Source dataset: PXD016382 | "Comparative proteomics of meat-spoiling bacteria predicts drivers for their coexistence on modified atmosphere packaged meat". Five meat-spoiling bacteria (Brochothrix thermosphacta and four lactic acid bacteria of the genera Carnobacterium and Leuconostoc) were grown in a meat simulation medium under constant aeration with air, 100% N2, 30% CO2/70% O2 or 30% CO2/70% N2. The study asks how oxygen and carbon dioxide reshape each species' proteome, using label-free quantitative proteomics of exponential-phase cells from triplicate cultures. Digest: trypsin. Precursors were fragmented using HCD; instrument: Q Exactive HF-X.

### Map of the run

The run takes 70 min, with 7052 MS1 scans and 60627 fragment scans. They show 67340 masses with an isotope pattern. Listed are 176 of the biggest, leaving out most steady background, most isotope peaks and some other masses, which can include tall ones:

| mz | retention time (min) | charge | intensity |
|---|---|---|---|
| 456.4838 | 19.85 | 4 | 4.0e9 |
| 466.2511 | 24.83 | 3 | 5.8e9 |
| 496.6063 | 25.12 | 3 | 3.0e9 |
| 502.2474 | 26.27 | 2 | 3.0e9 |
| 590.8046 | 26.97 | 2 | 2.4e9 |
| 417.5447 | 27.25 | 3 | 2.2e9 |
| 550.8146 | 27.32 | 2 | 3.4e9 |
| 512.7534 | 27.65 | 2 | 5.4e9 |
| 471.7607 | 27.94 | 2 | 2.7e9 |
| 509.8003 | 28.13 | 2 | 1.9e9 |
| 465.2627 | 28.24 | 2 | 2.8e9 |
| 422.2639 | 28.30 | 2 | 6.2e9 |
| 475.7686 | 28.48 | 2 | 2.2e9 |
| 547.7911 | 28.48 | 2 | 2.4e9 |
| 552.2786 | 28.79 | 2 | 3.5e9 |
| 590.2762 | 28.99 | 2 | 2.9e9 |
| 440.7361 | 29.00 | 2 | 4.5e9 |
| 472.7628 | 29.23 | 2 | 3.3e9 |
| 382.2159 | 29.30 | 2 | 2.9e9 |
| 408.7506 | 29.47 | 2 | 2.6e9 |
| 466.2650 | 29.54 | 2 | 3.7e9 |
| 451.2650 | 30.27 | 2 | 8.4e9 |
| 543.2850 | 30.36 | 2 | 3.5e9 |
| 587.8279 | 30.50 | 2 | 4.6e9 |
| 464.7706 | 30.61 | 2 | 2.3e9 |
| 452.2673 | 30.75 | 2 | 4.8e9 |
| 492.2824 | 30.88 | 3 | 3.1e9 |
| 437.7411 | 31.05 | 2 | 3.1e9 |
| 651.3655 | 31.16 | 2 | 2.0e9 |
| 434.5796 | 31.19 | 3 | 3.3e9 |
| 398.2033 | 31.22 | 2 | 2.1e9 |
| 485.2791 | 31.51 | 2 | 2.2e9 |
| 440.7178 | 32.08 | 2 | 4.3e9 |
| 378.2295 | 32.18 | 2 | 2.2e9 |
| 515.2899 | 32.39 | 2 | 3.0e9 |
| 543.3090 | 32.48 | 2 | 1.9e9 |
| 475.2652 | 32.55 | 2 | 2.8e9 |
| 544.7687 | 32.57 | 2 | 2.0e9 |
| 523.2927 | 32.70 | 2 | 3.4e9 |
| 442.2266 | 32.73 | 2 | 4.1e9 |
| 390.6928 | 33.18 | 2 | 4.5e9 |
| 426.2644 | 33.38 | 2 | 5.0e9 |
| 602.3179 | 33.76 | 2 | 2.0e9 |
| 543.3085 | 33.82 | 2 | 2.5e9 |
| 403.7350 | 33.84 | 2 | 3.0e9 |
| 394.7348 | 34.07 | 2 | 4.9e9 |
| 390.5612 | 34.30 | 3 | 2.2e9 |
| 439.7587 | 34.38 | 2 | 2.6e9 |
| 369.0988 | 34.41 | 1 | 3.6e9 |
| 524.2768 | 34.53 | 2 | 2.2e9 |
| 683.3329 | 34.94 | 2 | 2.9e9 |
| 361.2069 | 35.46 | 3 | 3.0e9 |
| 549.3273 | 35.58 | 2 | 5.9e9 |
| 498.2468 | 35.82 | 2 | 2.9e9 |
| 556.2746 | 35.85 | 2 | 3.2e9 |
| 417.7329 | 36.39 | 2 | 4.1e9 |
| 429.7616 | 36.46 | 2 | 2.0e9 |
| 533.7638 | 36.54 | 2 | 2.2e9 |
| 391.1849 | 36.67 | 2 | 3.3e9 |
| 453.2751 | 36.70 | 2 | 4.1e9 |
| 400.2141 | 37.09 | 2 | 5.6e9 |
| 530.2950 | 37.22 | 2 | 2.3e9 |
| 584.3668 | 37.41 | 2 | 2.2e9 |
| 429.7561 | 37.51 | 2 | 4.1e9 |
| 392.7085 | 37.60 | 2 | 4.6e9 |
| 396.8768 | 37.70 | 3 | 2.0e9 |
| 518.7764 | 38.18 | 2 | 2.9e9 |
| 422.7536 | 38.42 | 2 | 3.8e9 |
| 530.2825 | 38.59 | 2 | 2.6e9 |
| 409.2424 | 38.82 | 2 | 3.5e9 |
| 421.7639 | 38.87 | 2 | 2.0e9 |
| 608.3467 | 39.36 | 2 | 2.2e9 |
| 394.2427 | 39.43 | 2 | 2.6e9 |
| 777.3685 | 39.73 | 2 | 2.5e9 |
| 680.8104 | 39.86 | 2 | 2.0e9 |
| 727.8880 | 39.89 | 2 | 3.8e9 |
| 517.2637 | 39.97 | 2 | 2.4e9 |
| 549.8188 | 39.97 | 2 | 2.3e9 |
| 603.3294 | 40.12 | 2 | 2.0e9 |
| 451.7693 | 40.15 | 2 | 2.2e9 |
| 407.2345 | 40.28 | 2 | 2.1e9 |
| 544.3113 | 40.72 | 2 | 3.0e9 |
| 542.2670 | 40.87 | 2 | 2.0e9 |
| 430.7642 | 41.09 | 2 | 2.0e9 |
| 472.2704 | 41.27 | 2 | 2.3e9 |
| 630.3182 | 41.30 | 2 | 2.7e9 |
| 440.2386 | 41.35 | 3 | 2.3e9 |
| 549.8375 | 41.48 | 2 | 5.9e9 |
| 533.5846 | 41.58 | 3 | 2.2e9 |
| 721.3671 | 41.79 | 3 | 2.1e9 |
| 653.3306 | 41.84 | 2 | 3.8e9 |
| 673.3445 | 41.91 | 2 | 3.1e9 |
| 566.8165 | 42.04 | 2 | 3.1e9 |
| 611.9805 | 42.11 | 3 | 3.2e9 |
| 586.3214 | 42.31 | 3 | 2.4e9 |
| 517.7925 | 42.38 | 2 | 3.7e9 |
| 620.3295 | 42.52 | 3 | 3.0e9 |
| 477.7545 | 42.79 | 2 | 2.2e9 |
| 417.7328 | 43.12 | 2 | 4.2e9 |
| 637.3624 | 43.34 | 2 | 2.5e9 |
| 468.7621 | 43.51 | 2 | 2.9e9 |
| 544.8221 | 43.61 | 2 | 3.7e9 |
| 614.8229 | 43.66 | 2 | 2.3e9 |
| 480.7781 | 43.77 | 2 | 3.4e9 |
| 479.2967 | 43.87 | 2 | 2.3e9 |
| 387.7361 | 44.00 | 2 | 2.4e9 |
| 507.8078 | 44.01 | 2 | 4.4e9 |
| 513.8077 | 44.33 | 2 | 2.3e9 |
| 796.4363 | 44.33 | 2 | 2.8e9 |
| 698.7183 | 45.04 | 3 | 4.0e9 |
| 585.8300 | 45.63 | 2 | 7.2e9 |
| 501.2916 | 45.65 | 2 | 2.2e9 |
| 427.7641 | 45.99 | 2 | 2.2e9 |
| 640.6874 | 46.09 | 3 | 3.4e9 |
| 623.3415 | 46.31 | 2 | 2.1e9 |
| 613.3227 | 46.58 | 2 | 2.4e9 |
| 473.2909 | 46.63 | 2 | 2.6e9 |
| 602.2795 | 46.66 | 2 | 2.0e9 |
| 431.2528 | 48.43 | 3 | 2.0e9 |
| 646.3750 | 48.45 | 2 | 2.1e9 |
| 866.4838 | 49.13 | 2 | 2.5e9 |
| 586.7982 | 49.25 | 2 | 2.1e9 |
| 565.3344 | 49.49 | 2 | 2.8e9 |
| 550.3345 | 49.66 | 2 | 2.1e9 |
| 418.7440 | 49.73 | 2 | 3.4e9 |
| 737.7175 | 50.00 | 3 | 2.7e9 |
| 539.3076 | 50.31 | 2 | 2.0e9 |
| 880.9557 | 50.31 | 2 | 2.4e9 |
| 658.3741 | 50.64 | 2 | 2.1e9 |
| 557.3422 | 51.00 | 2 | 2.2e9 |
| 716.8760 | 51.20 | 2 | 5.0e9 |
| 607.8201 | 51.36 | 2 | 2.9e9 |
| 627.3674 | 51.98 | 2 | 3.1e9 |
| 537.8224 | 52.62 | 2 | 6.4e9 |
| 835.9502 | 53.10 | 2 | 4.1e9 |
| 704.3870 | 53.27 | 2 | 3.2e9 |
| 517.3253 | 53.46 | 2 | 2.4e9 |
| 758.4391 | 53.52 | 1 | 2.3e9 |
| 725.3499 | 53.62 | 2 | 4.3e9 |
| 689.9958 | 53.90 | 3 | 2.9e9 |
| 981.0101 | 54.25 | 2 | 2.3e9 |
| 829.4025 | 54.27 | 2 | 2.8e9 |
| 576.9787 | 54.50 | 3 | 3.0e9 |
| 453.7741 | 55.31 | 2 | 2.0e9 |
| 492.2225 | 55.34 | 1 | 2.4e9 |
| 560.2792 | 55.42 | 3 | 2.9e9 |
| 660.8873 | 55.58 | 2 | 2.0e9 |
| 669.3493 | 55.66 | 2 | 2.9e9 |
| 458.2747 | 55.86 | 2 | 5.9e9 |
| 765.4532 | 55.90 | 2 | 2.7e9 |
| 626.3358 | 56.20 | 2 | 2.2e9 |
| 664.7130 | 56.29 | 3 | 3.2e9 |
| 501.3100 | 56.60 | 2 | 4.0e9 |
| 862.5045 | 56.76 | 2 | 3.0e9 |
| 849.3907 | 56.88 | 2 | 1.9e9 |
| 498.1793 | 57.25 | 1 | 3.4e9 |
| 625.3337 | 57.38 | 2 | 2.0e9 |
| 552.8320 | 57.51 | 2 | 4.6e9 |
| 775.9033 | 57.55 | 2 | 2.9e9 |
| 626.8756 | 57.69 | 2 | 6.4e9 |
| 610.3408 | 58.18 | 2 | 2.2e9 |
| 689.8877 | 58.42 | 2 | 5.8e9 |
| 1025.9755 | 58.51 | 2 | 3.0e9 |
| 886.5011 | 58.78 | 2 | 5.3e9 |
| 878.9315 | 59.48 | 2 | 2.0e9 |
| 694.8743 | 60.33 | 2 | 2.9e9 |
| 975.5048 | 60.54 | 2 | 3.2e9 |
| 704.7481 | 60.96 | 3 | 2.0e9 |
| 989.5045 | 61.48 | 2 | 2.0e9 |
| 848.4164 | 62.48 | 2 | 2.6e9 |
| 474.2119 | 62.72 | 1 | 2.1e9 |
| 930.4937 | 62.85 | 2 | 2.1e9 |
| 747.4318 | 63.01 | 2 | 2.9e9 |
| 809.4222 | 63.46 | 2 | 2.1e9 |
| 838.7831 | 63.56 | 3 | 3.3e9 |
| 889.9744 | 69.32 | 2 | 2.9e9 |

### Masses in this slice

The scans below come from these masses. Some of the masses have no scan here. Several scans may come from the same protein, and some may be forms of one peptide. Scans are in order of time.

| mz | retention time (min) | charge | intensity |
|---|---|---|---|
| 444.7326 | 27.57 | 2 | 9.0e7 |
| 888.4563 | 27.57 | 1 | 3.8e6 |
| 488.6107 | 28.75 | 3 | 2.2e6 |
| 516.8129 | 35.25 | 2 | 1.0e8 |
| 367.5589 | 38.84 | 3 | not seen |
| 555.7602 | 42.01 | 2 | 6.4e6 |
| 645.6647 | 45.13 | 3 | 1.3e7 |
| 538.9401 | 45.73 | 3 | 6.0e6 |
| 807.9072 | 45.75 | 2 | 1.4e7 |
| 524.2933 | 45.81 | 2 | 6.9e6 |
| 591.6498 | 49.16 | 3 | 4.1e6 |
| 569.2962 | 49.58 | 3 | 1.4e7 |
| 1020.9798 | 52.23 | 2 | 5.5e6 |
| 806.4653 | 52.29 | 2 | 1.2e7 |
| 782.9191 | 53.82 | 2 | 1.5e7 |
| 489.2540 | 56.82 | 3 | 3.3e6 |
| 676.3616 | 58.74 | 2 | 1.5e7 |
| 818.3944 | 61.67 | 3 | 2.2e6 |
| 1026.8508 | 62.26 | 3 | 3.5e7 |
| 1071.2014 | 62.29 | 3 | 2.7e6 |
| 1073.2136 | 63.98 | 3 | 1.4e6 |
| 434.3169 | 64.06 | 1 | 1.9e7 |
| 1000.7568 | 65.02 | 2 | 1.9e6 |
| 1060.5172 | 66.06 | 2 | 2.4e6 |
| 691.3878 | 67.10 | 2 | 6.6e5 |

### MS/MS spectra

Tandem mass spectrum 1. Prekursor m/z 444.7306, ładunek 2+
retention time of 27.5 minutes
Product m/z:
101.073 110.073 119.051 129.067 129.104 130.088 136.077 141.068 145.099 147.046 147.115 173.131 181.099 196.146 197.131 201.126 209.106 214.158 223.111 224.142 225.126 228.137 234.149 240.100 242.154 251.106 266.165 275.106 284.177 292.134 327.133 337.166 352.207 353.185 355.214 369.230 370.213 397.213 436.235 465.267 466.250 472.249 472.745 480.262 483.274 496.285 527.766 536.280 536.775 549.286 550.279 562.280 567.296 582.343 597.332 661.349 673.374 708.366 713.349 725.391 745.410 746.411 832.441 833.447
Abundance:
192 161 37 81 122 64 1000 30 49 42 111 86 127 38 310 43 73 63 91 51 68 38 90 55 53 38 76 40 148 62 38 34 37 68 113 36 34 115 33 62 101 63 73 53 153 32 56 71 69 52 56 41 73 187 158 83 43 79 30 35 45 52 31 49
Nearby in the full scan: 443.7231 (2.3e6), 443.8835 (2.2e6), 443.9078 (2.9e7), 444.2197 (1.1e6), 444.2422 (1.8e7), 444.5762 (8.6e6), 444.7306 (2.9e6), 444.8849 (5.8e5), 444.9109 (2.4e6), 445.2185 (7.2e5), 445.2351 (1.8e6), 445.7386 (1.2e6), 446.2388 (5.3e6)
Putative peptide: YQTVYSK
Assignment confidence: very strong
Matched peaks:
- Q immonium, 101.073
- y1-H2O, 129.104
- y1-NH3, 130.088
- Y immonium, 136.077
- y1, 147.115
- y2, 234.149
- b2-NH3, 275.106
- b2, 292.134
- y3, 397.213
- y4, 496.285
- y5, 597.332
- y6-NH3, 708.366
- y6, 725.391

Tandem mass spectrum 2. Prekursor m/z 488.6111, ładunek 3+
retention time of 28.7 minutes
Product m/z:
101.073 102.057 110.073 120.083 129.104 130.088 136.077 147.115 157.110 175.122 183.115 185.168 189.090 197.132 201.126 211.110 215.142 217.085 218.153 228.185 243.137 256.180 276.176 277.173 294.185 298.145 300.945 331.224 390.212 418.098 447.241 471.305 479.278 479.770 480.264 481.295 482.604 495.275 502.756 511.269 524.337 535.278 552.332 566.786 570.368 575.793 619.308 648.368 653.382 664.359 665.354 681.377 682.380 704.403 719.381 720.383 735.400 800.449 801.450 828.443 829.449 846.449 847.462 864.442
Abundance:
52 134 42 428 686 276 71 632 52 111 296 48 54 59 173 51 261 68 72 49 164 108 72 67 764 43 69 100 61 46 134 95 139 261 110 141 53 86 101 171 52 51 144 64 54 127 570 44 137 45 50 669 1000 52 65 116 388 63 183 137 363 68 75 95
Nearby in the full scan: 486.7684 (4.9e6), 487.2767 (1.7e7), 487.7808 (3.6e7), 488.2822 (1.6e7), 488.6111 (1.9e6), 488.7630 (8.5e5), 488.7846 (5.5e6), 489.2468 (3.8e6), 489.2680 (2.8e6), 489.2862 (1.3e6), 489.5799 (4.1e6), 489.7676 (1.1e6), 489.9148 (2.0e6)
Putative peptide: none found

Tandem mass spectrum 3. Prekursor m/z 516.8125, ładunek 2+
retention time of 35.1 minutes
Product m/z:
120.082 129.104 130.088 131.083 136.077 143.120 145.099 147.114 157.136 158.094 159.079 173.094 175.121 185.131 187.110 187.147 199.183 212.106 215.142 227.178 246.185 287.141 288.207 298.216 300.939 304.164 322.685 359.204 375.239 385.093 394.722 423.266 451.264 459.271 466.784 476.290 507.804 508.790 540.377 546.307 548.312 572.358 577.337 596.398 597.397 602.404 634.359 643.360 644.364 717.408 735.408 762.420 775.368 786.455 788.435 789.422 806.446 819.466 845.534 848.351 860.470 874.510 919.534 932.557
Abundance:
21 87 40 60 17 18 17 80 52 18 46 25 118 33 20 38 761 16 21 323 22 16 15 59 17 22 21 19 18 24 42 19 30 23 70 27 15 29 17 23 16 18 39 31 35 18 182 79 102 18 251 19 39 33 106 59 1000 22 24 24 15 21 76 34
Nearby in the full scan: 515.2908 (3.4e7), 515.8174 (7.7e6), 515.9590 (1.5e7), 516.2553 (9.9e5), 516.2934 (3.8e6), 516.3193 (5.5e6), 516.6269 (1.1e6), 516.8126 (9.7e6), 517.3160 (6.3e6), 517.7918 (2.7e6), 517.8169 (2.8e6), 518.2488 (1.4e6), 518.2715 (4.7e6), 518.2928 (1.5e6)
Putative peptide: IIATGTTSIR
Assignment confidence: very strong
Matched peaks:
- int TG-CO, 131.083
- int AT-CO, 145.099
- int IA-CO, 157.136
- y1-NH3, 158.094
- int TG, 159.079
- int AT, 173.094
- y1, 175.121
- int IA, 185.131
- a2, 199.183
- b2, 227.178
- y2, 288.207
- b3, 298.216
- y7-H2O++, 359.204
- y3, 375.239
- y8-H2O++, 394.722
- y9-H2O++, 451.264
- y4, 476.290
- precursor-H2O++, 507.804
- y5, 577.337
- y6, 634.359
- y7, 735.408
- y8-H2O, 788.435
- y8-NH3, 789.422
- y8, 806.446
- y9, 919.534

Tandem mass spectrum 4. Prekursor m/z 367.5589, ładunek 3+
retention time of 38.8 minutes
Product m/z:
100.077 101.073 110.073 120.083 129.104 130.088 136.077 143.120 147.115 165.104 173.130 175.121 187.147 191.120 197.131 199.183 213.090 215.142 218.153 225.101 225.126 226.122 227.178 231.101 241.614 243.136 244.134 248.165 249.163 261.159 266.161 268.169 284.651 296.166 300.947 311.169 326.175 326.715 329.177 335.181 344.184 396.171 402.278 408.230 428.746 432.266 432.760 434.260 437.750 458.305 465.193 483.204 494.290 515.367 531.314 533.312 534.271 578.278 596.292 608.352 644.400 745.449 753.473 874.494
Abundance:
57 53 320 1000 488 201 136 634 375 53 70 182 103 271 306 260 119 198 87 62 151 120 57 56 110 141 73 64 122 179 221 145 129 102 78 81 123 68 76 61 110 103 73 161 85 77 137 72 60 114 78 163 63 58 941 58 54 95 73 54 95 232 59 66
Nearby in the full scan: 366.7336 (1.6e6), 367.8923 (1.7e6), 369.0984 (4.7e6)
Putative peptide: ILETIPMKR
Assignment confidence: very strong
Matched peaks:
- y1, 175.121
- a2, 199.183
- b2, 227.178
- y4++, 266.161
- int LET-H2O, 326.175
- int LET, 344.184
- y7-H2O++, 428.746
- y3, 434.260
- y7++, 437.750
- y8++, 494.290
- y4, 531.314
- y5, 644.400
- y6, 745.449
- y7, 874.494

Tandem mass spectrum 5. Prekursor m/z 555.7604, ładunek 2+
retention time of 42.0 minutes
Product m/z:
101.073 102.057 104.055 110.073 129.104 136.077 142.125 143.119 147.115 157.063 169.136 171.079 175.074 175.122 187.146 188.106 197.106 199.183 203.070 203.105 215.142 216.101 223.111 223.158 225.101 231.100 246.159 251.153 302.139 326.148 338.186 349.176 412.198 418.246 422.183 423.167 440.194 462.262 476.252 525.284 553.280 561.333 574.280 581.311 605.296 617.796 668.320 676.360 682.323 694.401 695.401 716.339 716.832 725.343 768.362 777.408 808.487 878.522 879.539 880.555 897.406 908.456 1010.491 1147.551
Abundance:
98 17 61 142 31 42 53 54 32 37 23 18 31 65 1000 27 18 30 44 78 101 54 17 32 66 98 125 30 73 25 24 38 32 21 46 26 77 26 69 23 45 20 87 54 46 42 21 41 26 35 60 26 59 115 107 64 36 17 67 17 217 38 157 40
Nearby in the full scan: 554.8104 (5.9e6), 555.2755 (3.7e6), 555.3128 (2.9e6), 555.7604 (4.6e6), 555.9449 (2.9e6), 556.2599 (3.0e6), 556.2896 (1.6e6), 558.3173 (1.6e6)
Putative peptide: SDMTDVLSDK
Assignment confidence: strong
Matched peaks:
- M immonium, 104.055
- y1-H2O, 129.104
- y1, 147.115
- a2, 175.074
- b2, 203.070
- y3, 349.176
- y4, 462.262
- y5, 561.333
- y6, 676.360
- y7, 777.408
- y8, 908.456
Likely co-fragmented peptide: TEALLYTAAR, 2+, precursor 554.81. Ions: y1 175.122, b2 231.100, y2 246.159, b3 302.139, y4 418.246, y5 581.311, y6 694.401, y8 878.522

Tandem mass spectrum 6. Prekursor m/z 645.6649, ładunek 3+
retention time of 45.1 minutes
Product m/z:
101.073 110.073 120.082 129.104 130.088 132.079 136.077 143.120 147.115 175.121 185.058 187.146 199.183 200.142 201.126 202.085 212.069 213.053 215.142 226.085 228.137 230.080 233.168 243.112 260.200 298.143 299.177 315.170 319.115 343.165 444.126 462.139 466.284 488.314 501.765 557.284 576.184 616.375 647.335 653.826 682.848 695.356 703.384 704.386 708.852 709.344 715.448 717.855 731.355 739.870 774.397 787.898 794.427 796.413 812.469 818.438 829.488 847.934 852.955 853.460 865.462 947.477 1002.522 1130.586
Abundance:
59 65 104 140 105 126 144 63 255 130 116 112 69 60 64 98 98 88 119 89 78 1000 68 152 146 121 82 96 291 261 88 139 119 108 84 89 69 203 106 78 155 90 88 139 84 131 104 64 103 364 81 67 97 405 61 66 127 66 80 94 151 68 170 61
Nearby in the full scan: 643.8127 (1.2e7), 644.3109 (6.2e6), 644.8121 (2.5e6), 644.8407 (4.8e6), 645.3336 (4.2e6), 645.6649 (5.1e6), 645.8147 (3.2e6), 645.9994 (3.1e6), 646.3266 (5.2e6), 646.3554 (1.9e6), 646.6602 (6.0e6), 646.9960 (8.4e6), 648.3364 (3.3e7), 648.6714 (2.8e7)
Putative peptide: DNILNAYQHAVNDKYR isolated at M+1
Assignment confidence: very strong
Matched peaks:
- Q immonium, 101.073
- H immonium, 110.073
- Y immonium, 136.077
- y1, 175.121
- int NI-CO, 200.142
- a2, 202.085
- b2-H2O, 212.069
- b2-NH3, 213.053
- int NI, 228.137
- b2, 230.080
- int LNA, 299.177
- a3, 315.170
- b3, 343.165
- y3, 466.284
- y8++, 501.765
- y9-NH3++, 557.284
- y10++, 647.335
- y11++, 682.848
- y5, 695.356
- y12-NH3++, 731.355
- y12++, 739.870
- y13-NH3++, 787.898
- y6, 794.427
- y13++, 796.413
- y14++, 852.955
- y14++ M+1, 853.460
- y7, 865.462
- y8, 1002.522
- y9, 1130.586

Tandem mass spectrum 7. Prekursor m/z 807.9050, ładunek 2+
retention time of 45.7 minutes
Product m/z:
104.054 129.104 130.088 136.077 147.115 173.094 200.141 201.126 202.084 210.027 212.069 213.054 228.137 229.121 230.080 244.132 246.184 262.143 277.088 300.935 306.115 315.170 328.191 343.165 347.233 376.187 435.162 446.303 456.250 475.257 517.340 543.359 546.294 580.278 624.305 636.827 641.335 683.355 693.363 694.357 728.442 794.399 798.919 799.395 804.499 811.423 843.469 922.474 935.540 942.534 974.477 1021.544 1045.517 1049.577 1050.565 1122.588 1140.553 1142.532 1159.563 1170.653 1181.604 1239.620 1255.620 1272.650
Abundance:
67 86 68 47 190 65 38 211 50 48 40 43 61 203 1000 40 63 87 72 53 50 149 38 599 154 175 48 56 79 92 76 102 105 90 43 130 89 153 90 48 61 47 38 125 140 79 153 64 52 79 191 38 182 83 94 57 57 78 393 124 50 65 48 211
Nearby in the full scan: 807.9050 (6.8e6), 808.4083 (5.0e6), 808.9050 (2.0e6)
Putative peptide: DNILNAYQHAVNDK
Assignment confidence: very strong
Matched peaks:
- y1-H2O, 129.104
- y1-NH3, 130.088
- Y immonium, 136.077
- y1, 147.115
- int NI-CO, 200.141
- a2, 202.084
- b2-H2O, 212.069
- b2-NH3, 213.054
- int NI, 228.137
- b2, 230.080
- y2-H2O, 244.132
- y2, 262.143
- a3, 315.170
- b3, 343.165
- y3, 376.187
- b4, 456.250
- y4, 475.257
- y5, 546.294
- y10++, 580.278
- b6-NH3, 624.305
- y11++, 636.827
- b6, 641.335
- y6, 683.355
- y12++, 693.363
- precursor-NH3++, 799.395
- y8, 974.477
- y9, 1045.517
- b10, 1140.553
- y10-NH3, 1142.532
- y10, 1159.563
- b11, 1239.620
- y11-NH3, 1255.620
- y11, 1272.650
Likely co-fragmented peptide: TAATFTVIDGQQAYK, 2+, precursor 807.42. Ions: b2 173.094, y6 694.357, y8 922.474, y9 1021.544, y10 1122.588

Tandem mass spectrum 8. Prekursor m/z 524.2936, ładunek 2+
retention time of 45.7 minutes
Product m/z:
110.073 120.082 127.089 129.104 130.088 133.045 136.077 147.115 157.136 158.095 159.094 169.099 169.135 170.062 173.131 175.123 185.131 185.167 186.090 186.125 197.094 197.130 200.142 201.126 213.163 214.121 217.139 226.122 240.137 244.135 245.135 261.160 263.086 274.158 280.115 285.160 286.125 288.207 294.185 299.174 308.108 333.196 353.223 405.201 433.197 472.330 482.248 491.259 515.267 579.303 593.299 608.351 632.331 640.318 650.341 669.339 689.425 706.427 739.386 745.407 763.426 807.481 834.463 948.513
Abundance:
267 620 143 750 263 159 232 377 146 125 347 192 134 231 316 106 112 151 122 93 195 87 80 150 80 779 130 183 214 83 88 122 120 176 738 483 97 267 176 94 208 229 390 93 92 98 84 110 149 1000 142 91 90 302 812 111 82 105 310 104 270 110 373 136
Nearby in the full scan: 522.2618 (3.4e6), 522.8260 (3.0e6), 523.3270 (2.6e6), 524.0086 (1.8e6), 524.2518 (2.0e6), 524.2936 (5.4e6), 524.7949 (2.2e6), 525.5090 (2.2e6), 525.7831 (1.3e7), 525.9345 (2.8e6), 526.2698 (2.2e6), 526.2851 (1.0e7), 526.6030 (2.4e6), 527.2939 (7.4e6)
Putative peptide: VNAIAPGMFK
Assignment confidence: very strong
Matched peaks:
- F immonium, 120.082
- y1-H2O, 129.104
- y1-NH3, 130.088
- y1, 147.115
- a2, 186.125
- b2-NH3, 197.094
- b2, 214.121
- int APG, 226.122
- b3, 285.160
- int PGM, 286.125
- y2, 294.185
- int NAI, 299.174
- int AIAP, 353.223
- int PGMF, 433.197
- y4, 482.248
- y5, 579.303
- y6, 650.341
- y7, 763.426
- y8, 834.463
- y9, 948.513

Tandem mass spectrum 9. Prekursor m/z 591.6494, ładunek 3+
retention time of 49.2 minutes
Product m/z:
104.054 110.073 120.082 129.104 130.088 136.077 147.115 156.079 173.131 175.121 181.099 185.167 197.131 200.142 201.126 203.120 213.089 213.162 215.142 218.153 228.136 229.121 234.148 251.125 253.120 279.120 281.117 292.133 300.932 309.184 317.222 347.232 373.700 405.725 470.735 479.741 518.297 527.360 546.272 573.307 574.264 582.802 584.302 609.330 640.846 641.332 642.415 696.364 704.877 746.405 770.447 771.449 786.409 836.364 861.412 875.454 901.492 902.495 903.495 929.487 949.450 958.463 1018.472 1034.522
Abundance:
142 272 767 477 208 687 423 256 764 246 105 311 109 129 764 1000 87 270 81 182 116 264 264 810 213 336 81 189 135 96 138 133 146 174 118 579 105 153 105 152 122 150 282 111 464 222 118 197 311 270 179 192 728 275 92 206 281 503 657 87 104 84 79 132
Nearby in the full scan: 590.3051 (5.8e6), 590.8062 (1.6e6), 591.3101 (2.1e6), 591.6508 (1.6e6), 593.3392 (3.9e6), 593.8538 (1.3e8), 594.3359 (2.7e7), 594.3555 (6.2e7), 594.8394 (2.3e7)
Putative peptide: SLYQLLEDDRLNHR isolated at M+1
Assignment confidence: strong
Matched peaks:
- H immonium, 110.073
- Y immonium, 136.077
- a2, 173.131
- y1, 175.121
- b2, 201.126
- y6++, 405.725
- y9++, 584.302
- y10++, 640.846
- y11-NH3++, 696.364
- y11++, 704.877
- y12++, 786.409

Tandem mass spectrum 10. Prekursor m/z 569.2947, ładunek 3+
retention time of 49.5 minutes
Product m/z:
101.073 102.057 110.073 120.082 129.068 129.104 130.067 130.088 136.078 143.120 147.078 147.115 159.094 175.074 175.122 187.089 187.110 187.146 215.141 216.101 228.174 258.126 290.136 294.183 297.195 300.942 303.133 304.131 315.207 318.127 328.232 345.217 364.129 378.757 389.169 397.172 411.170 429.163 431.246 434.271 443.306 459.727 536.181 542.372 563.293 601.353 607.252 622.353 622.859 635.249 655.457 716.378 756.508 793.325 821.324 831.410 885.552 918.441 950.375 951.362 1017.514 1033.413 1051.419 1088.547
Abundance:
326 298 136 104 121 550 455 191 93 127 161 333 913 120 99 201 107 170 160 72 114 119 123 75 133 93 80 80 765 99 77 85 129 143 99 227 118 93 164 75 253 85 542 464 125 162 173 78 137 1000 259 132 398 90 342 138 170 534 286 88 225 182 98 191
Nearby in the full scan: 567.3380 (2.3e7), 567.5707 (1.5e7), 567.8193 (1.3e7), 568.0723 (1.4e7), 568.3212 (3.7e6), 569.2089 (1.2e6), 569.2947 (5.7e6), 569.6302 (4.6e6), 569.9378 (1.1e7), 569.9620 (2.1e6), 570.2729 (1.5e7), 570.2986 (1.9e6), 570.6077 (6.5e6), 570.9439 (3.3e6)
Putative peptide: [-17.0265]-QDHGDVWETLVKPAK
Assignment confidence: very strong
Matched peaks:
- Q immonium, 101.073
- E immonium, 102.057
- H immonium, 110.073
- y1-H2O, 129.104
- y1-NH3, 130.088
- y1, 147.115
- W immonium, 159.094
- int TL-CO, 187.146
- int TL, 215.141
- int VK, 228.174
- y3-H2O, 297.195
- y3, 315.207
- b6++, 318.127
- y6++, 328.232
- b3, 364.129
- y7++, 378.757
- b7++, 411.170
- y8-H2O++, 434.271
- y4, 443.306
- b5, 536.181
- y5, 542.372
- precursor-H2O+++, 563.293
- a6, 607.252
- b6, 635.249
- y6, 655.457
- y7, 756.508
- b7, 821.324
- y8, 885.552
- b8, 950.375
- b9-H2O, 1033.413
- b9, 1051.419
Likely co-fragmented peptide: SSQMWAVSDDGIHFK, 3+, precursor 569.94. Ions: b2 175.074, y2 294.183, b3 303.133, y3 431.246, y5 601.353, y6 716.378, y7 831.410, y8 918.441, y9 1017.514, y10 1088.547

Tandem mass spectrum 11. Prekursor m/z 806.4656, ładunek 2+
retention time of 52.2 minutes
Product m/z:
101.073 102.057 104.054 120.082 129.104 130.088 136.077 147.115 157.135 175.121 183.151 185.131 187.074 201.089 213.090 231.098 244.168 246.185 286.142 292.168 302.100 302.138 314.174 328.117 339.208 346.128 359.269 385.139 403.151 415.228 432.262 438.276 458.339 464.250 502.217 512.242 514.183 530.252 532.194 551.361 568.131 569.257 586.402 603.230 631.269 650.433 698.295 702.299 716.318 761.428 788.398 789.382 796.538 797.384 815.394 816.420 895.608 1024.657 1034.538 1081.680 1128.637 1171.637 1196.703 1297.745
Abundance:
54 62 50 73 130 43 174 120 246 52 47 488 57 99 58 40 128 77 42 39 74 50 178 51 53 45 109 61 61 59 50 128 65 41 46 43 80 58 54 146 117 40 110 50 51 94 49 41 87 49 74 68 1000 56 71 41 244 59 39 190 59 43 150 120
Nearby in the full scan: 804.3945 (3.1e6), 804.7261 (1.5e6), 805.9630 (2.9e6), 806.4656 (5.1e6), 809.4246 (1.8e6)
Putative peptide: LAETDGEVPIGAVIVK isolated at M+1
Assignment confidence: very strong
Matched peaks:
- E immonium, 102.057
- y1-H2O, 129.104
- y1-NH3, 130.088
- y1, 147.115
- a2, 157.135
- b2, 185.131
- int GE, 187.074
- int AE, 201.089
- int ET-H2O, 213.090
- int ET, 231.098
- y2, 246.185
- int GEV, 286.142
- int DGE, 302.100
- int AET, 302.138
- b3, 314.174
- int ETD-H2O, 328.117
- int PIGA, 339.208
- int ETD, 346.128
- y3, 359.269
- int ETDG, 403.151
- b4, 415.228
- int PIGAV, 438.276
- y4, 458.339
- b5-H2O, 512.242
- b5, 530.252
- int PIGAVI, 551.361
- y6, 586.402
- b7, 716.318
- y8, 796.538
- b8-H2O, 797.384
- b8, 815.394
- y9, 895.608
- y10, 1024.657
- y11, 1081.680
- y12, 1196.703
- y13, 1297.745

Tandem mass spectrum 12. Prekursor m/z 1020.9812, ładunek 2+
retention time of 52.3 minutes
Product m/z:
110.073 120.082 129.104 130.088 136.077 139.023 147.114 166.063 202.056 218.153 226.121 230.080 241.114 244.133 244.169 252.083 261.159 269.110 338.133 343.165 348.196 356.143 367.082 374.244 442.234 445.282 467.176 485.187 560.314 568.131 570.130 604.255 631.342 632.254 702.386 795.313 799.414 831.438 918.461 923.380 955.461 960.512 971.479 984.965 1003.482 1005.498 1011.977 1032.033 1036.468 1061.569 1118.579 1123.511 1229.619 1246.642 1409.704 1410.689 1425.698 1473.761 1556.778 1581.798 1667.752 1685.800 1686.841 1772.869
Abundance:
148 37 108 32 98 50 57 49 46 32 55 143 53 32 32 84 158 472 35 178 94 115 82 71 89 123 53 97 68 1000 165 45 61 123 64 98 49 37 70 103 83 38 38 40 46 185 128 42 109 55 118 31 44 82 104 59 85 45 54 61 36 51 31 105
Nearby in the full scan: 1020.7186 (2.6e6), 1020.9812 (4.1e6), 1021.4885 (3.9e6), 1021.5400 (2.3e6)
Putative peptide: MHSEFYQLSSEAADALNK
Assignment confidence: very strong
Matched peaks:
- H immonium, 110.073
- F immonium, 120.082
- y1-H2O, 129.104
- y1-NH3, 130.088
- Y immonium, 136.077
- y1, 147.114
- a2, 241.114
- y2-NH3, 244.133
- y2, 261.159
- b2, 269.110
- b3-H2O, 338.133
- b3, 356.143
- y3, 374.244
- y4, 445.282
- b4-H2O, 467.176
- b4, 485.187
- y5, 560.314
- y6, 631.342
- b5, 632.254
- y7, 702.386
- b6, 795.313
- y8, 831.438
- y9, 918.461
- b7, 923.380
- y17++, 955.461
- y10, 1005.498
- precursor-H2O++, 1011.977
- b8, 1036.468
- y11, 1118.579
- b9, 1123.511
- y12-NH3, 1229.619
- y12, 1246.642
- y13, 1409.704
- y14, 1556.778
- y16, 1772.869

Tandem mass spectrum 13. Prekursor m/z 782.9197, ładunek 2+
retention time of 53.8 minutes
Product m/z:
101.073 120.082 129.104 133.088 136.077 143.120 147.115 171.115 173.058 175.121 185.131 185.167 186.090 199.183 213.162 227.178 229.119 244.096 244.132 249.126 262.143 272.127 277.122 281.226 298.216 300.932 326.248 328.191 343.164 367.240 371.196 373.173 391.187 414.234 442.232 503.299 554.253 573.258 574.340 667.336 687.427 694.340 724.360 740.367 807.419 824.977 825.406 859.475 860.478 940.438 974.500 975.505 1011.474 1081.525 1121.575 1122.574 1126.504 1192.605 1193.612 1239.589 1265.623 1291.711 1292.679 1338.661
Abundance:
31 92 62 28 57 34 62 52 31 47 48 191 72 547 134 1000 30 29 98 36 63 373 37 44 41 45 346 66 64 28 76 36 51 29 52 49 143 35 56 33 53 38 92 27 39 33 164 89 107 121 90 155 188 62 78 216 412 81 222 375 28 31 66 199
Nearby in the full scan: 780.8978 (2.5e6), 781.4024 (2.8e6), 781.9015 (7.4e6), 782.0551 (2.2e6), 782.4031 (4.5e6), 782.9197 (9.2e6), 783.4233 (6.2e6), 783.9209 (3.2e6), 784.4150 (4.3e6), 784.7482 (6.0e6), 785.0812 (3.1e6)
Putative peptide: LLVLDADTGLYEDK
Assignment confidence: very strong
Matched peaks:
- y1-H2O, 129.104
- Y immonium, 136.077
- int GL-CO, 143.120
- y1, 147.115
- int GL, 171.115
- int LV-CO, 185.167
- a2, 199.183
- int LV, 213.162
- b2, 227.178
- int LD, 229.119
- y2-H2O, 244.132
- y2, 262.143
- b3, 326.248
- int VLD, 328.191
- y3-H2O, 373.173
- y3, 391.187
- y4, 554.253
- y5, 667.336
- y6, 724.360
- y7, 825.406
- y8, 940.438
- y9, 1011.474
- y10, 1126.504
- y11, 1239.589
- y12, 1338.661
Likely co-fragmented peptide: DGVVAFDGDIASLQR, 2+, precursor 781.90. Ions: b2 173.058, y1 175.121, b3 272.127, b4 371.196, b5 442.232, y4 503.299, y5 574.340, y6 687.427, y8 859.475, y9 974.500, y10 1121.575, y11 1192.605

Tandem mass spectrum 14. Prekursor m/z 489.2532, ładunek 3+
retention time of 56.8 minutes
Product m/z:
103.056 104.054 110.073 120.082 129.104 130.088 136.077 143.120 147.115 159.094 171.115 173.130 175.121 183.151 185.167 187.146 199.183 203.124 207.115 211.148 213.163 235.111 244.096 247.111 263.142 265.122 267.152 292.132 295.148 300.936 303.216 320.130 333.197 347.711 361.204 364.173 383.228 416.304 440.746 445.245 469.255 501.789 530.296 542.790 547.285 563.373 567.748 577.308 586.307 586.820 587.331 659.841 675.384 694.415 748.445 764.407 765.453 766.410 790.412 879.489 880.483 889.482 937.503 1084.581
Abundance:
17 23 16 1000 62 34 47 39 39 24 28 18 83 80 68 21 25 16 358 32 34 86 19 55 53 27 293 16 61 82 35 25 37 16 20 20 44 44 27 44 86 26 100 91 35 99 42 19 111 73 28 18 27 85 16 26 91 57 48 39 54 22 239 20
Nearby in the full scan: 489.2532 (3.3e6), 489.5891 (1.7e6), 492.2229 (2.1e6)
Putative peptide: FFSFGDAMFIKR
Assignment confidence: very strong
Matched peaks:
- M immonium, 104.054
- F immonium, 120.082
- y1, 175.121
- int FS-CO, 207.115
- int FS, 235.111
- int GDA, 244.096
- a2, 267.152
- int SFG, 292.132
- b2, 295.148
- y2, 303.216
- int FGD, 320.130
- y5++, 347.711
- b3-H2O, 364.173
- y6++, 383.228
- y3, 416.304
- y7++, 440.746
- y8++, 469.255
- y9++, 542.790
- y4, 563.373
- y10++, 586.307
- y11++, 659.841
- y5, 694.415
- y6, 765.453
- y7, 880.483
- y8, 937.503
- y9, 1084.581

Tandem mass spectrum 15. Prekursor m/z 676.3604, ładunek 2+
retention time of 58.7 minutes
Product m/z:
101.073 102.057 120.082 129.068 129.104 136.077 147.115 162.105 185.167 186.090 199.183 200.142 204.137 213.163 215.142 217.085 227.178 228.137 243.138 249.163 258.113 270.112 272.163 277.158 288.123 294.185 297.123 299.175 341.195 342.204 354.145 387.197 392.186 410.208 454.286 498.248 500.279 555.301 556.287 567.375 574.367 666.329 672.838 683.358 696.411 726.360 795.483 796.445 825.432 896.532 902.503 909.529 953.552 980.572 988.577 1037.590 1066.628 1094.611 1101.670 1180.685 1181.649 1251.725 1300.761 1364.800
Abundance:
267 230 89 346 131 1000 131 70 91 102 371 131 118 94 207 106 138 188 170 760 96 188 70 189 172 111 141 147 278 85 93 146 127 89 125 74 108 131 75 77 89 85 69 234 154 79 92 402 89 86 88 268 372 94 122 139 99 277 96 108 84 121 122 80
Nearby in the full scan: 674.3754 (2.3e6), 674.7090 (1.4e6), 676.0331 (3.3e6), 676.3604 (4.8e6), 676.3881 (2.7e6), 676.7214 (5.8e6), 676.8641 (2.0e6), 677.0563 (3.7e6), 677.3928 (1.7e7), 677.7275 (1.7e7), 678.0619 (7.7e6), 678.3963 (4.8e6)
Putative peptide: GAEGGALLQNFFK
Assignment confidence: very strong
Matched peaks:
- a2, 101.073
- E immonium, 102.057
- F immonium, 120.082
- b2, 129.068
- y1-H2O, 129.104
- y1, 147.115
- int GGA, 186.090
- b3, 258.113
- y2-NH3, 277.158
- y2, 294.185
- b4-H2O, 297.123
- int GGAL, 299.175
- b5-H2O, 354.145
- y4, 555.301
- b7, 556.287
- y5-NH3, 666.329
- y5, 683.358
- y6, 796.445
- y7, 909.529
- y8, 980.572
- y9, 1037.590
- y10, 1094.611
Likely co-fragmented peptide: ELVLNIYDLQVIDHEGR, 3+, precursor 676.04. Ions: b2 243.138, b3 342.204, y4 498.248, y6 726.360, y7 825.432

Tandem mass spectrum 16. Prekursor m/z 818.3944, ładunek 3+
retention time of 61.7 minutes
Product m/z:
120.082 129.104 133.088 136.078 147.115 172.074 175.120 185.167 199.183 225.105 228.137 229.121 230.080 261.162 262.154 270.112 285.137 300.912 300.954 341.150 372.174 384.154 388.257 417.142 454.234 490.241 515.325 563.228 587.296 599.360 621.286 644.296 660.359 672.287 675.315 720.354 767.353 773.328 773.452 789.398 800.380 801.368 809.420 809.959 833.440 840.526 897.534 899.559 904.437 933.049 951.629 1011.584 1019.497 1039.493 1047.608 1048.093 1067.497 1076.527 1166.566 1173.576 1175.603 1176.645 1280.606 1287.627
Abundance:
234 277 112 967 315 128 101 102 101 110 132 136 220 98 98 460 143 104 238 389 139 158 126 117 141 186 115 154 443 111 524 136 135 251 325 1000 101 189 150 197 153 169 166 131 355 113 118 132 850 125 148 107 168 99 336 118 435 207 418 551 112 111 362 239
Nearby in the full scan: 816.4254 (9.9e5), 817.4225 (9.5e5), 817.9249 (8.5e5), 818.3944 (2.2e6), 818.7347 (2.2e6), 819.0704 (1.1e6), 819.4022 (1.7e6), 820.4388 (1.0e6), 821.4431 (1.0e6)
Putative peptide: HFYDILDYVNPGDAIVMNNSR
Assignment confidence: strong
Matched peaks:
- F immonium, 120.082
- Y immonium, 136.078
- y1, 175.120
- int DI, 229.121
- y2, 262.154
- int PGD, 270.112
- b2, 285.137
- int PGDA, 341.150
- int NPGD, 384.154
- int PGDAI, 454.234
- y4, 490.241
- b4, 563.228
- y11++, 587.296
- y5, 621.286
- y6, 720.354
- b6, 789.398
- y7, 833.440
- b7, 904.437
- y9, 1019.497
- b18++, 1039.493
- b8, 1067.497
- y10, 1076.527
- b9, 1166.566
- y11, 1173.576
- b10, 1280.606
- y12, 1287.627

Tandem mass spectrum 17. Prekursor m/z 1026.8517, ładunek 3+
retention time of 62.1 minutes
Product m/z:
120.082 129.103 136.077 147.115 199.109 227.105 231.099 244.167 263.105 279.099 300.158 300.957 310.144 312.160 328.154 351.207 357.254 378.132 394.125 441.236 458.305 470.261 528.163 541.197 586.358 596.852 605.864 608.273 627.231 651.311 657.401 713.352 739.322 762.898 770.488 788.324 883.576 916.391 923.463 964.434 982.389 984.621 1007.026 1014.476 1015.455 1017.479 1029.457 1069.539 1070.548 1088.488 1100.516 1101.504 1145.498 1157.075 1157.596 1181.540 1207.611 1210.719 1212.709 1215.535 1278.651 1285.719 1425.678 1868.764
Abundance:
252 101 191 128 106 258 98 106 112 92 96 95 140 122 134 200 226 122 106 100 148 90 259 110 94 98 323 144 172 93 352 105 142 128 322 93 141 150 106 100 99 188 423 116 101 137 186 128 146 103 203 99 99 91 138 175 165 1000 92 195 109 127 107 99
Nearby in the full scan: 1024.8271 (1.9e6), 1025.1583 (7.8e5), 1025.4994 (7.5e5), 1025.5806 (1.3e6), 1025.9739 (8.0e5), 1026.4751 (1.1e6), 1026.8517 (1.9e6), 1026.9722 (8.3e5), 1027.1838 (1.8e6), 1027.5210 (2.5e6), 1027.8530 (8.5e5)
Putative peptide: TEEQHYQLADFDYDLPETLIAQTPLK
Assignment confidence: very strong
Matched peaks:
- F immonium, 120.082
- y1-H2O, 129.103
- Y immonium, 136.077
- y1, 147.115
- int TP, 199.109
- int PE, 227.105
- b2, 231.099
- int DF, 263.105
- int DY, 279.099
- int LAD, 300.158
- int PET-H2O, 310.144
- int PET, 328.154
- y3, 357.254
- int DFD, 378.132
- int LPET, 441.236
- y4, 458.305
- int DFDY, 541.197
- y5, 586.358
- y11-H2O++, 596.852
- y11++, 605.864
- b10++, 608.273
- y6, 657.401
- b12++, 739.322
- y7, 770.488
- b6, 788.324
- y8, 883.576
- b7, 916.391
- y9, 984.621
- b9, 1100.516
- y11, 1210.719
- b10, 1215.535

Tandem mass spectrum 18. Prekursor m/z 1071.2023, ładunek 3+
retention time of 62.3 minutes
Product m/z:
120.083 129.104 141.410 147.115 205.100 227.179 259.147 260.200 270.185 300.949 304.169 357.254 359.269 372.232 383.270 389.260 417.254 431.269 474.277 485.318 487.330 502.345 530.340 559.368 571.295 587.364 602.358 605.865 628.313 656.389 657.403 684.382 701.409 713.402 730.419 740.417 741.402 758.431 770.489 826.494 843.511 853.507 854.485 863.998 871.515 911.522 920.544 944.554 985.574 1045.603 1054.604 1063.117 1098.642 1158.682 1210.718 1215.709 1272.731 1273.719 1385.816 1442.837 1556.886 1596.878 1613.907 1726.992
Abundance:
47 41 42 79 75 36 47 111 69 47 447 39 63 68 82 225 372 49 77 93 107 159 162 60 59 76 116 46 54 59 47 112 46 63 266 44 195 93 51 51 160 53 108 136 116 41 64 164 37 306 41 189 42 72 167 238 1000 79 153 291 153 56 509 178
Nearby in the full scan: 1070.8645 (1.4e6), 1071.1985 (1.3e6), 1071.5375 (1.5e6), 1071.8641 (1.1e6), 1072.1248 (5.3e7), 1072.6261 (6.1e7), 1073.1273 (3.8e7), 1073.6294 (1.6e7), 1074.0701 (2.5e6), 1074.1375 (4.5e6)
Putative peptide: MTEEQHYQLADFDYDLPETLIAQTPLK isolated at M+2
Assignment confidence: weak
Matched peaks:
- F immonium, 120.083
- y1-H2O, 129.104
- y1, 147.115
- a2, 205.100
- y2, 260.200
- y3, 357.254
- y11++, 605.865
- y6, 657.403
- y7, 770.489
- y11, 1210.718

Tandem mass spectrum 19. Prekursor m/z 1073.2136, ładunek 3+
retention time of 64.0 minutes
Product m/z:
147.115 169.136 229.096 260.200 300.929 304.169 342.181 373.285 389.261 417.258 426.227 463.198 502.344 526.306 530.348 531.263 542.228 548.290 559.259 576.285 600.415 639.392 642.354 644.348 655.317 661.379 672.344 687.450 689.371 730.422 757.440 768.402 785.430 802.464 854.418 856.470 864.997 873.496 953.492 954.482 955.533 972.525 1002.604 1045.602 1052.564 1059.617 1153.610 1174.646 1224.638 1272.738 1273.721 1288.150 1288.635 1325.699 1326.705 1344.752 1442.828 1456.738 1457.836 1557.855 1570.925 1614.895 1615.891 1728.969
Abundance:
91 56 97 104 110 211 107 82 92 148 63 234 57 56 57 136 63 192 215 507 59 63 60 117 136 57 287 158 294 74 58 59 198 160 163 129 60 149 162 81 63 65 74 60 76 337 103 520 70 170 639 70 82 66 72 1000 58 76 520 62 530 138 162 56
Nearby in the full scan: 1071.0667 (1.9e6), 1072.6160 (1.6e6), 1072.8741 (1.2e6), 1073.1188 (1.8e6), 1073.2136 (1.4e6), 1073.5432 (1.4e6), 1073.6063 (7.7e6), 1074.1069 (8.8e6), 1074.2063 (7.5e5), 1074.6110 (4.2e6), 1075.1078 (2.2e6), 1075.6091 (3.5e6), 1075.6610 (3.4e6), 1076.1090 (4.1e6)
Putative peptide: SPVGSTIFFGNNIDNPVMTATVVGELEHGGR isolated at M+2
Assignment confidence: weak
Other candidates: SPVGSTIFFGNDIDNPVMTATVVGELEHGGR isolated at M+1 [very weak]; SPVGSTIFFGNN[+0.9840]IDNPVMTATVVGELEHGGR isolated at M+1 [very weak]; SPVGSTIFFGN[+0.9840]NIDNPVMTATVVGELEHGGR isolated at M+1 [very weak]
Matched peaks, assuming the first:
- y4, 426.227
- b7, 642.354
- y8, 854.418
- y9, 953.492
- y10, 1052.564
- y11, 1153.610
- y12, 1224.638
- y13, 1325.699
- y13 M+1, 1326.705
- y14, 1456.738

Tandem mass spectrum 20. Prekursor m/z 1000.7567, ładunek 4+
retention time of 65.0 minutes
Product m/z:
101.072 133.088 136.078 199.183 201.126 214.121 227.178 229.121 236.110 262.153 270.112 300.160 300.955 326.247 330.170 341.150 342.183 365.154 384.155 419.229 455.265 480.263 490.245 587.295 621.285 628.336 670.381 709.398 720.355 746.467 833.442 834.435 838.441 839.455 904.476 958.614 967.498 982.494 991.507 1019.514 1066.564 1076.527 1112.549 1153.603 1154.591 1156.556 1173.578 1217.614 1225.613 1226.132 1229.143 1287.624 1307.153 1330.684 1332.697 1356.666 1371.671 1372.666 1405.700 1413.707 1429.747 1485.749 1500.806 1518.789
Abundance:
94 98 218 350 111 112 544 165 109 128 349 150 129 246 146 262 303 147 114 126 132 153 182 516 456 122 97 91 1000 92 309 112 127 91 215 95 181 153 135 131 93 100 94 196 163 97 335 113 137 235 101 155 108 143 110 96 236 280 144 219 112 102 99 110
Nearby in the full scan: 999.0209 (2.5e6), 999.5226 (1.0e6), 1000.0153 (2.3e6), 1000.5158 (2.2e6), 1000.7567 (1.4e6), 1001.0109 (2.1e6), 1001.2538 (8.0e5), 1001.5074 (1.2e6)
Putative peptide: LLVLDADTGLYEDKHFYDILDYVNPGDAIVMNNSR isolated at M+1
Assignment confidence: strong
Matched peaks:
- Y immonium, 136.078
- a2, 199.183
- int LD-CO, 201.126
- int VN, 214.121
- b2, 227.178
- int LD, 229.121
- y2, 262.153
- int PGD, 270.112
- int LDA, 300.160
- b3, 326.247
- int PGDA, 341.150
- int NPGD, 384.155
- y4, 490.245
- y11++, 587.295
- y5, 621.285
- y6, 720.355
- y7, 833.442
- y8, 904.476
- y9, 1019.514
- y10, 1076.527
- y11-NH3, 1156.556
- y11, 1173.578
- b21++, 1225.613
- y12, 1287.624
- b22++, 1307.153
- b24++, 1413.707

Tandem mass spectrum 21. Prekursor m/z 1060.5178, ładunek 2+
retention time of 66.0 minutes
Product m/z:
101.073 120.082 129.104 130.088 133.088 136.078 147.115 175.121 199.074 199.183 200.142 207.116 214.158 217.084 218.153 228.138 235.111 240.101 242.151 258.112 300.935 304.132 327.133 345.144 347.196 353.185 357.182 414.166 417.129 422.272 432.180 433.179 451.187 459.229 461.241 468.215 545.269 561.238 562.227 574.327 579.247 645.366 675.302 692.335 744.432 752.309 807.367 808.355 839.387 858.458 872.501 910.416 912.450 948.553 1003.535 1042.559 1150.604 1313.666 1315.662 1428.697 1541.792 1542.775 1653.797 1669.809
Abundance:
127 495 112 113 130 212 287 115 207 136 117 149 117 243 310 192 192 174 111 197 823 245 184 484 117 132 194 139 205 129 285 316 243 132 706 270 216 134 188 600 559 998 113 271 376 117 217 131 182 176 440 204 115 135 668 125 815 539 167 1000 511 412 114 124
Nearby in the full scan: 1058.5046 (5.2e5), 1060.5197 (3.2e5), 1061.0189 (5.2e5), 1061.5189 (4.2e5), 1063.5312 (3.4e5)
Putative peptide: FSSEQIDYFMQVALNEAK
Assignment confidence: very strong
Matched peaks:
- Q immonium, 101.073
- F immonium, 120.082
- y1-H2O, 129.104
- y1-NH3, 130.088
- Y immonium, 136.078
- y1, 147.115
- int SE-H2O, 199.074
- y2-H2O, 200.142
- a2, 207.116
- int QI-CO, 214.158
- int SE, 217.084
- y2, 218.153
- int QV, 228.138
- b2, 235.111
- int EQ-H2O, 240.101
- int QI, 242.151
- int EQ, 258.112
- b3-H2O, 304.132
- int SEQ-H2O, 327.133
- int SEQ, 345.144
- y3, 347.196
- int QID, 357.182
- int SSEQ, 432.180
- b4-H2O, 433.179
- b4, 451.187
- y4, 461.241
- b5-H2O, 561.238
- b5-NH3, 562.227
- y5, 574.327
- b5, 579.247
- y6, 645.366
- b6-NH3, 675.302
- b6, 692.335
- y7, 744.432
- b7, 807.367
- y8, 872.501
- y9, 1003.535
- y10, 1150.604
- y11, 1313.666
- y12, 1428.697
- y13, 1541.792

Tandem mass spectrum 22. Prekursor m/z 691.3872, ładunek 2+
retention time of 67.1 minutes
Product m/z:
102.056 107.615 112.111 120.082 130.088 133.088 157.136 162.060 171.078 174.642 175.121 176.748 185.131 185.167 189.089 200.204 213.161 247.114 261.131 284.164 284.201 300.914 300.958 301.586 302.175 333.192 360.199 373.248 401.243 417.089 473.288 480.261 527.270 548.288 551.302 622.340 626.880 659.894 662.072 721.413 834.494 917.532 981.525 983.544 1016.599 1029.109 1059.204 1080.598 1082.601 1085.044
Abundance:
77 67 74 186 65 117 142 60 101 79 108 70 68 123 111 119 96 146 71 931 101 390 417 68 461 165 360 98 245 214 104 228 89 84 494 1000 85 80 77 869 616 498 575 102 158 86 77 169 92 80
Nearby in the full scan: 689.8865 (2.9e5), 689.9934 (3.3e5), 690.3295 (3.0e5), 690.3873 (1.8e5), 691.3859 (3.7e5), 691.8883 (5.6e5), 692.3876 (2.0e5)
Putative peptide: STLVM[+15.9949]LVAAFTGR
Assignment confidence: very strong
Matched peaks:
- F immonium, 120.082
- b2-H2O, 171.078
- y1, 175.121
- int LV-CO, 185.167
- b2, 189.089
- int LV, 213.161
- int VM[+15.9949], 247.114
- int M[+15.9949]L, 261.131
- b3-H2O, 284.164
- int LVA, 284.201
- b3, 302.175
- y3, 333.192
- int LVM[+15.9949], 360.199
- a4, 373.248
- b4, 401.243
- int LVM[+15.9949]L, 473.288
- y4, 480.261
- b5, 548.288
- y5, 551.302
- y6, 622.340
- y7, 721.413
- y8, 834.494
- y9-CH4SO, 917.532
- y9, 981.525
- y10-CH4SO, 1016.599
- y10, 1080.598

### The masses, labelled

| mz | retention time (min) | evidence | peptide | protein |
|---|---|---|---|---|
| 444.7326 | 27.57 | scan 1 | YQTVYSK | queA |
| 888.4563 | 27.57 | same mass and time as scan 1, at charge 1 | YQTVYSK | queA |
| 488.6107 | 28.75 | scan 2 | unassigned | - |
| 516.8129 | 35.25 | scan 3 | IIATGTTSIR | queA |
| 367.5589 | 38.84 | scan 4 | ILETIPMKR | fabG |
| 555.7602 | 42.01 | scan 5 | SDMTDVLSDK | fabG |
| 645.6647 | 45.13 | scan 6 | DNILNAYQHAVNDKYR isolated at M+1 | a variant or close relative of queA |
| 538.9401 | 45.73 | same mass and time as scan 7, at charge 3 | DNILNAYQHAVNDK | a variant or close relative of queA |
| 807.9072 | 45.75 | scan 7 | DNILNAYQHAVNDK | a variant or close relative of queA |
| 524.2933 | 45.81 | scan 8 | VNAIAPGMFK | fabG |
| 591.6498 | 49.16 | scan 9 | SLYQLLEDDRLNHR isolated at M+1 | tadA |
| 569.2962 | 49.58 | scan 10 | [-17.0265]-QDHGDVWETLVKPAK | queA |
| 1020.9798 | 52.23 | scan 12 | MHSEFYQLSSEAADALNK | a variant or close relative of queA |
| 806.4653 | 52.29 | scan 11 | LAETDGEVPIGAVIVK isolated at M+1 | tadA |
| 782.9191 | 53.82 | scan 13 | LLVLDADTGLYEDK | queA |
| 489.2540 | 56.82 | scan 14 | FFSFGDAMFIKR | queA |
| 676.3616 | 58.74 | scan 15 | GAEGGALLQNFFK | tadA |
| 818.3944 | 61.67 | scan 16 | HFYDILDYVNPGDAIVMNNSR | queA |
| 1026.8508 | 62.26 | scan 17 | TEEQHYQLADFDYDLPETLIAQTPLK | queA |
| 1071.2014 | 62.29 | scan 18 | MTEEQHYQLADFDYDLPETLIAQTPLK isolated at M+2 (uncertain) | queA, if the peptide is right |
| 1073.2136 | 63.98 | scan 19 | SPVGSTIFFGNNIDNPVMTATVVGELEHGGR isolated at M+2 (only a guess) | a variant or close relative of queA, if the peptide is right |
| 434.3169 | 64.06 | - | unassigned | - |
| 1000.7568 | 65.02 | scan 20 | LLVLDADTGLYEDKHFYDILDYVNPGDAIVMNNSR isolated at M+1 | queA |
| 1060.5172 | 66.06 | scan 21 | FSSEQIDYFMQVALNEAK | tadA |
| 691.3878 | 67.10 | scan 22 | STLVM[+15.9949]LVAAFTGR | queA |

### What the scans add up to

- Scans 1, 3, 6, 7, 10, 12, 13, 14, 16, 17, 20 and 22: 12 peptides of S-adenosylmethionine:tRNA ribosyltransferase-isomerase (queA, A0ABP2B6A9) or of its close relatives. Scans 18 and 19 may belong here too.
- Scans 4, 5 and 8: 3 peptides of 3-oxoacyl-ACP reductase FabG (fabG, A0AB35G1N7). These scans cover residues 179-198 and 203-211 of its 244 residues.
- Scans 9, 11, 15 and 21: 4 peptides of tRNA-specific adenosine deaminase (tadA, A0AB35G1D1). These scans cover residues 7-40, 120-133 and 142-154 of its 165 residues.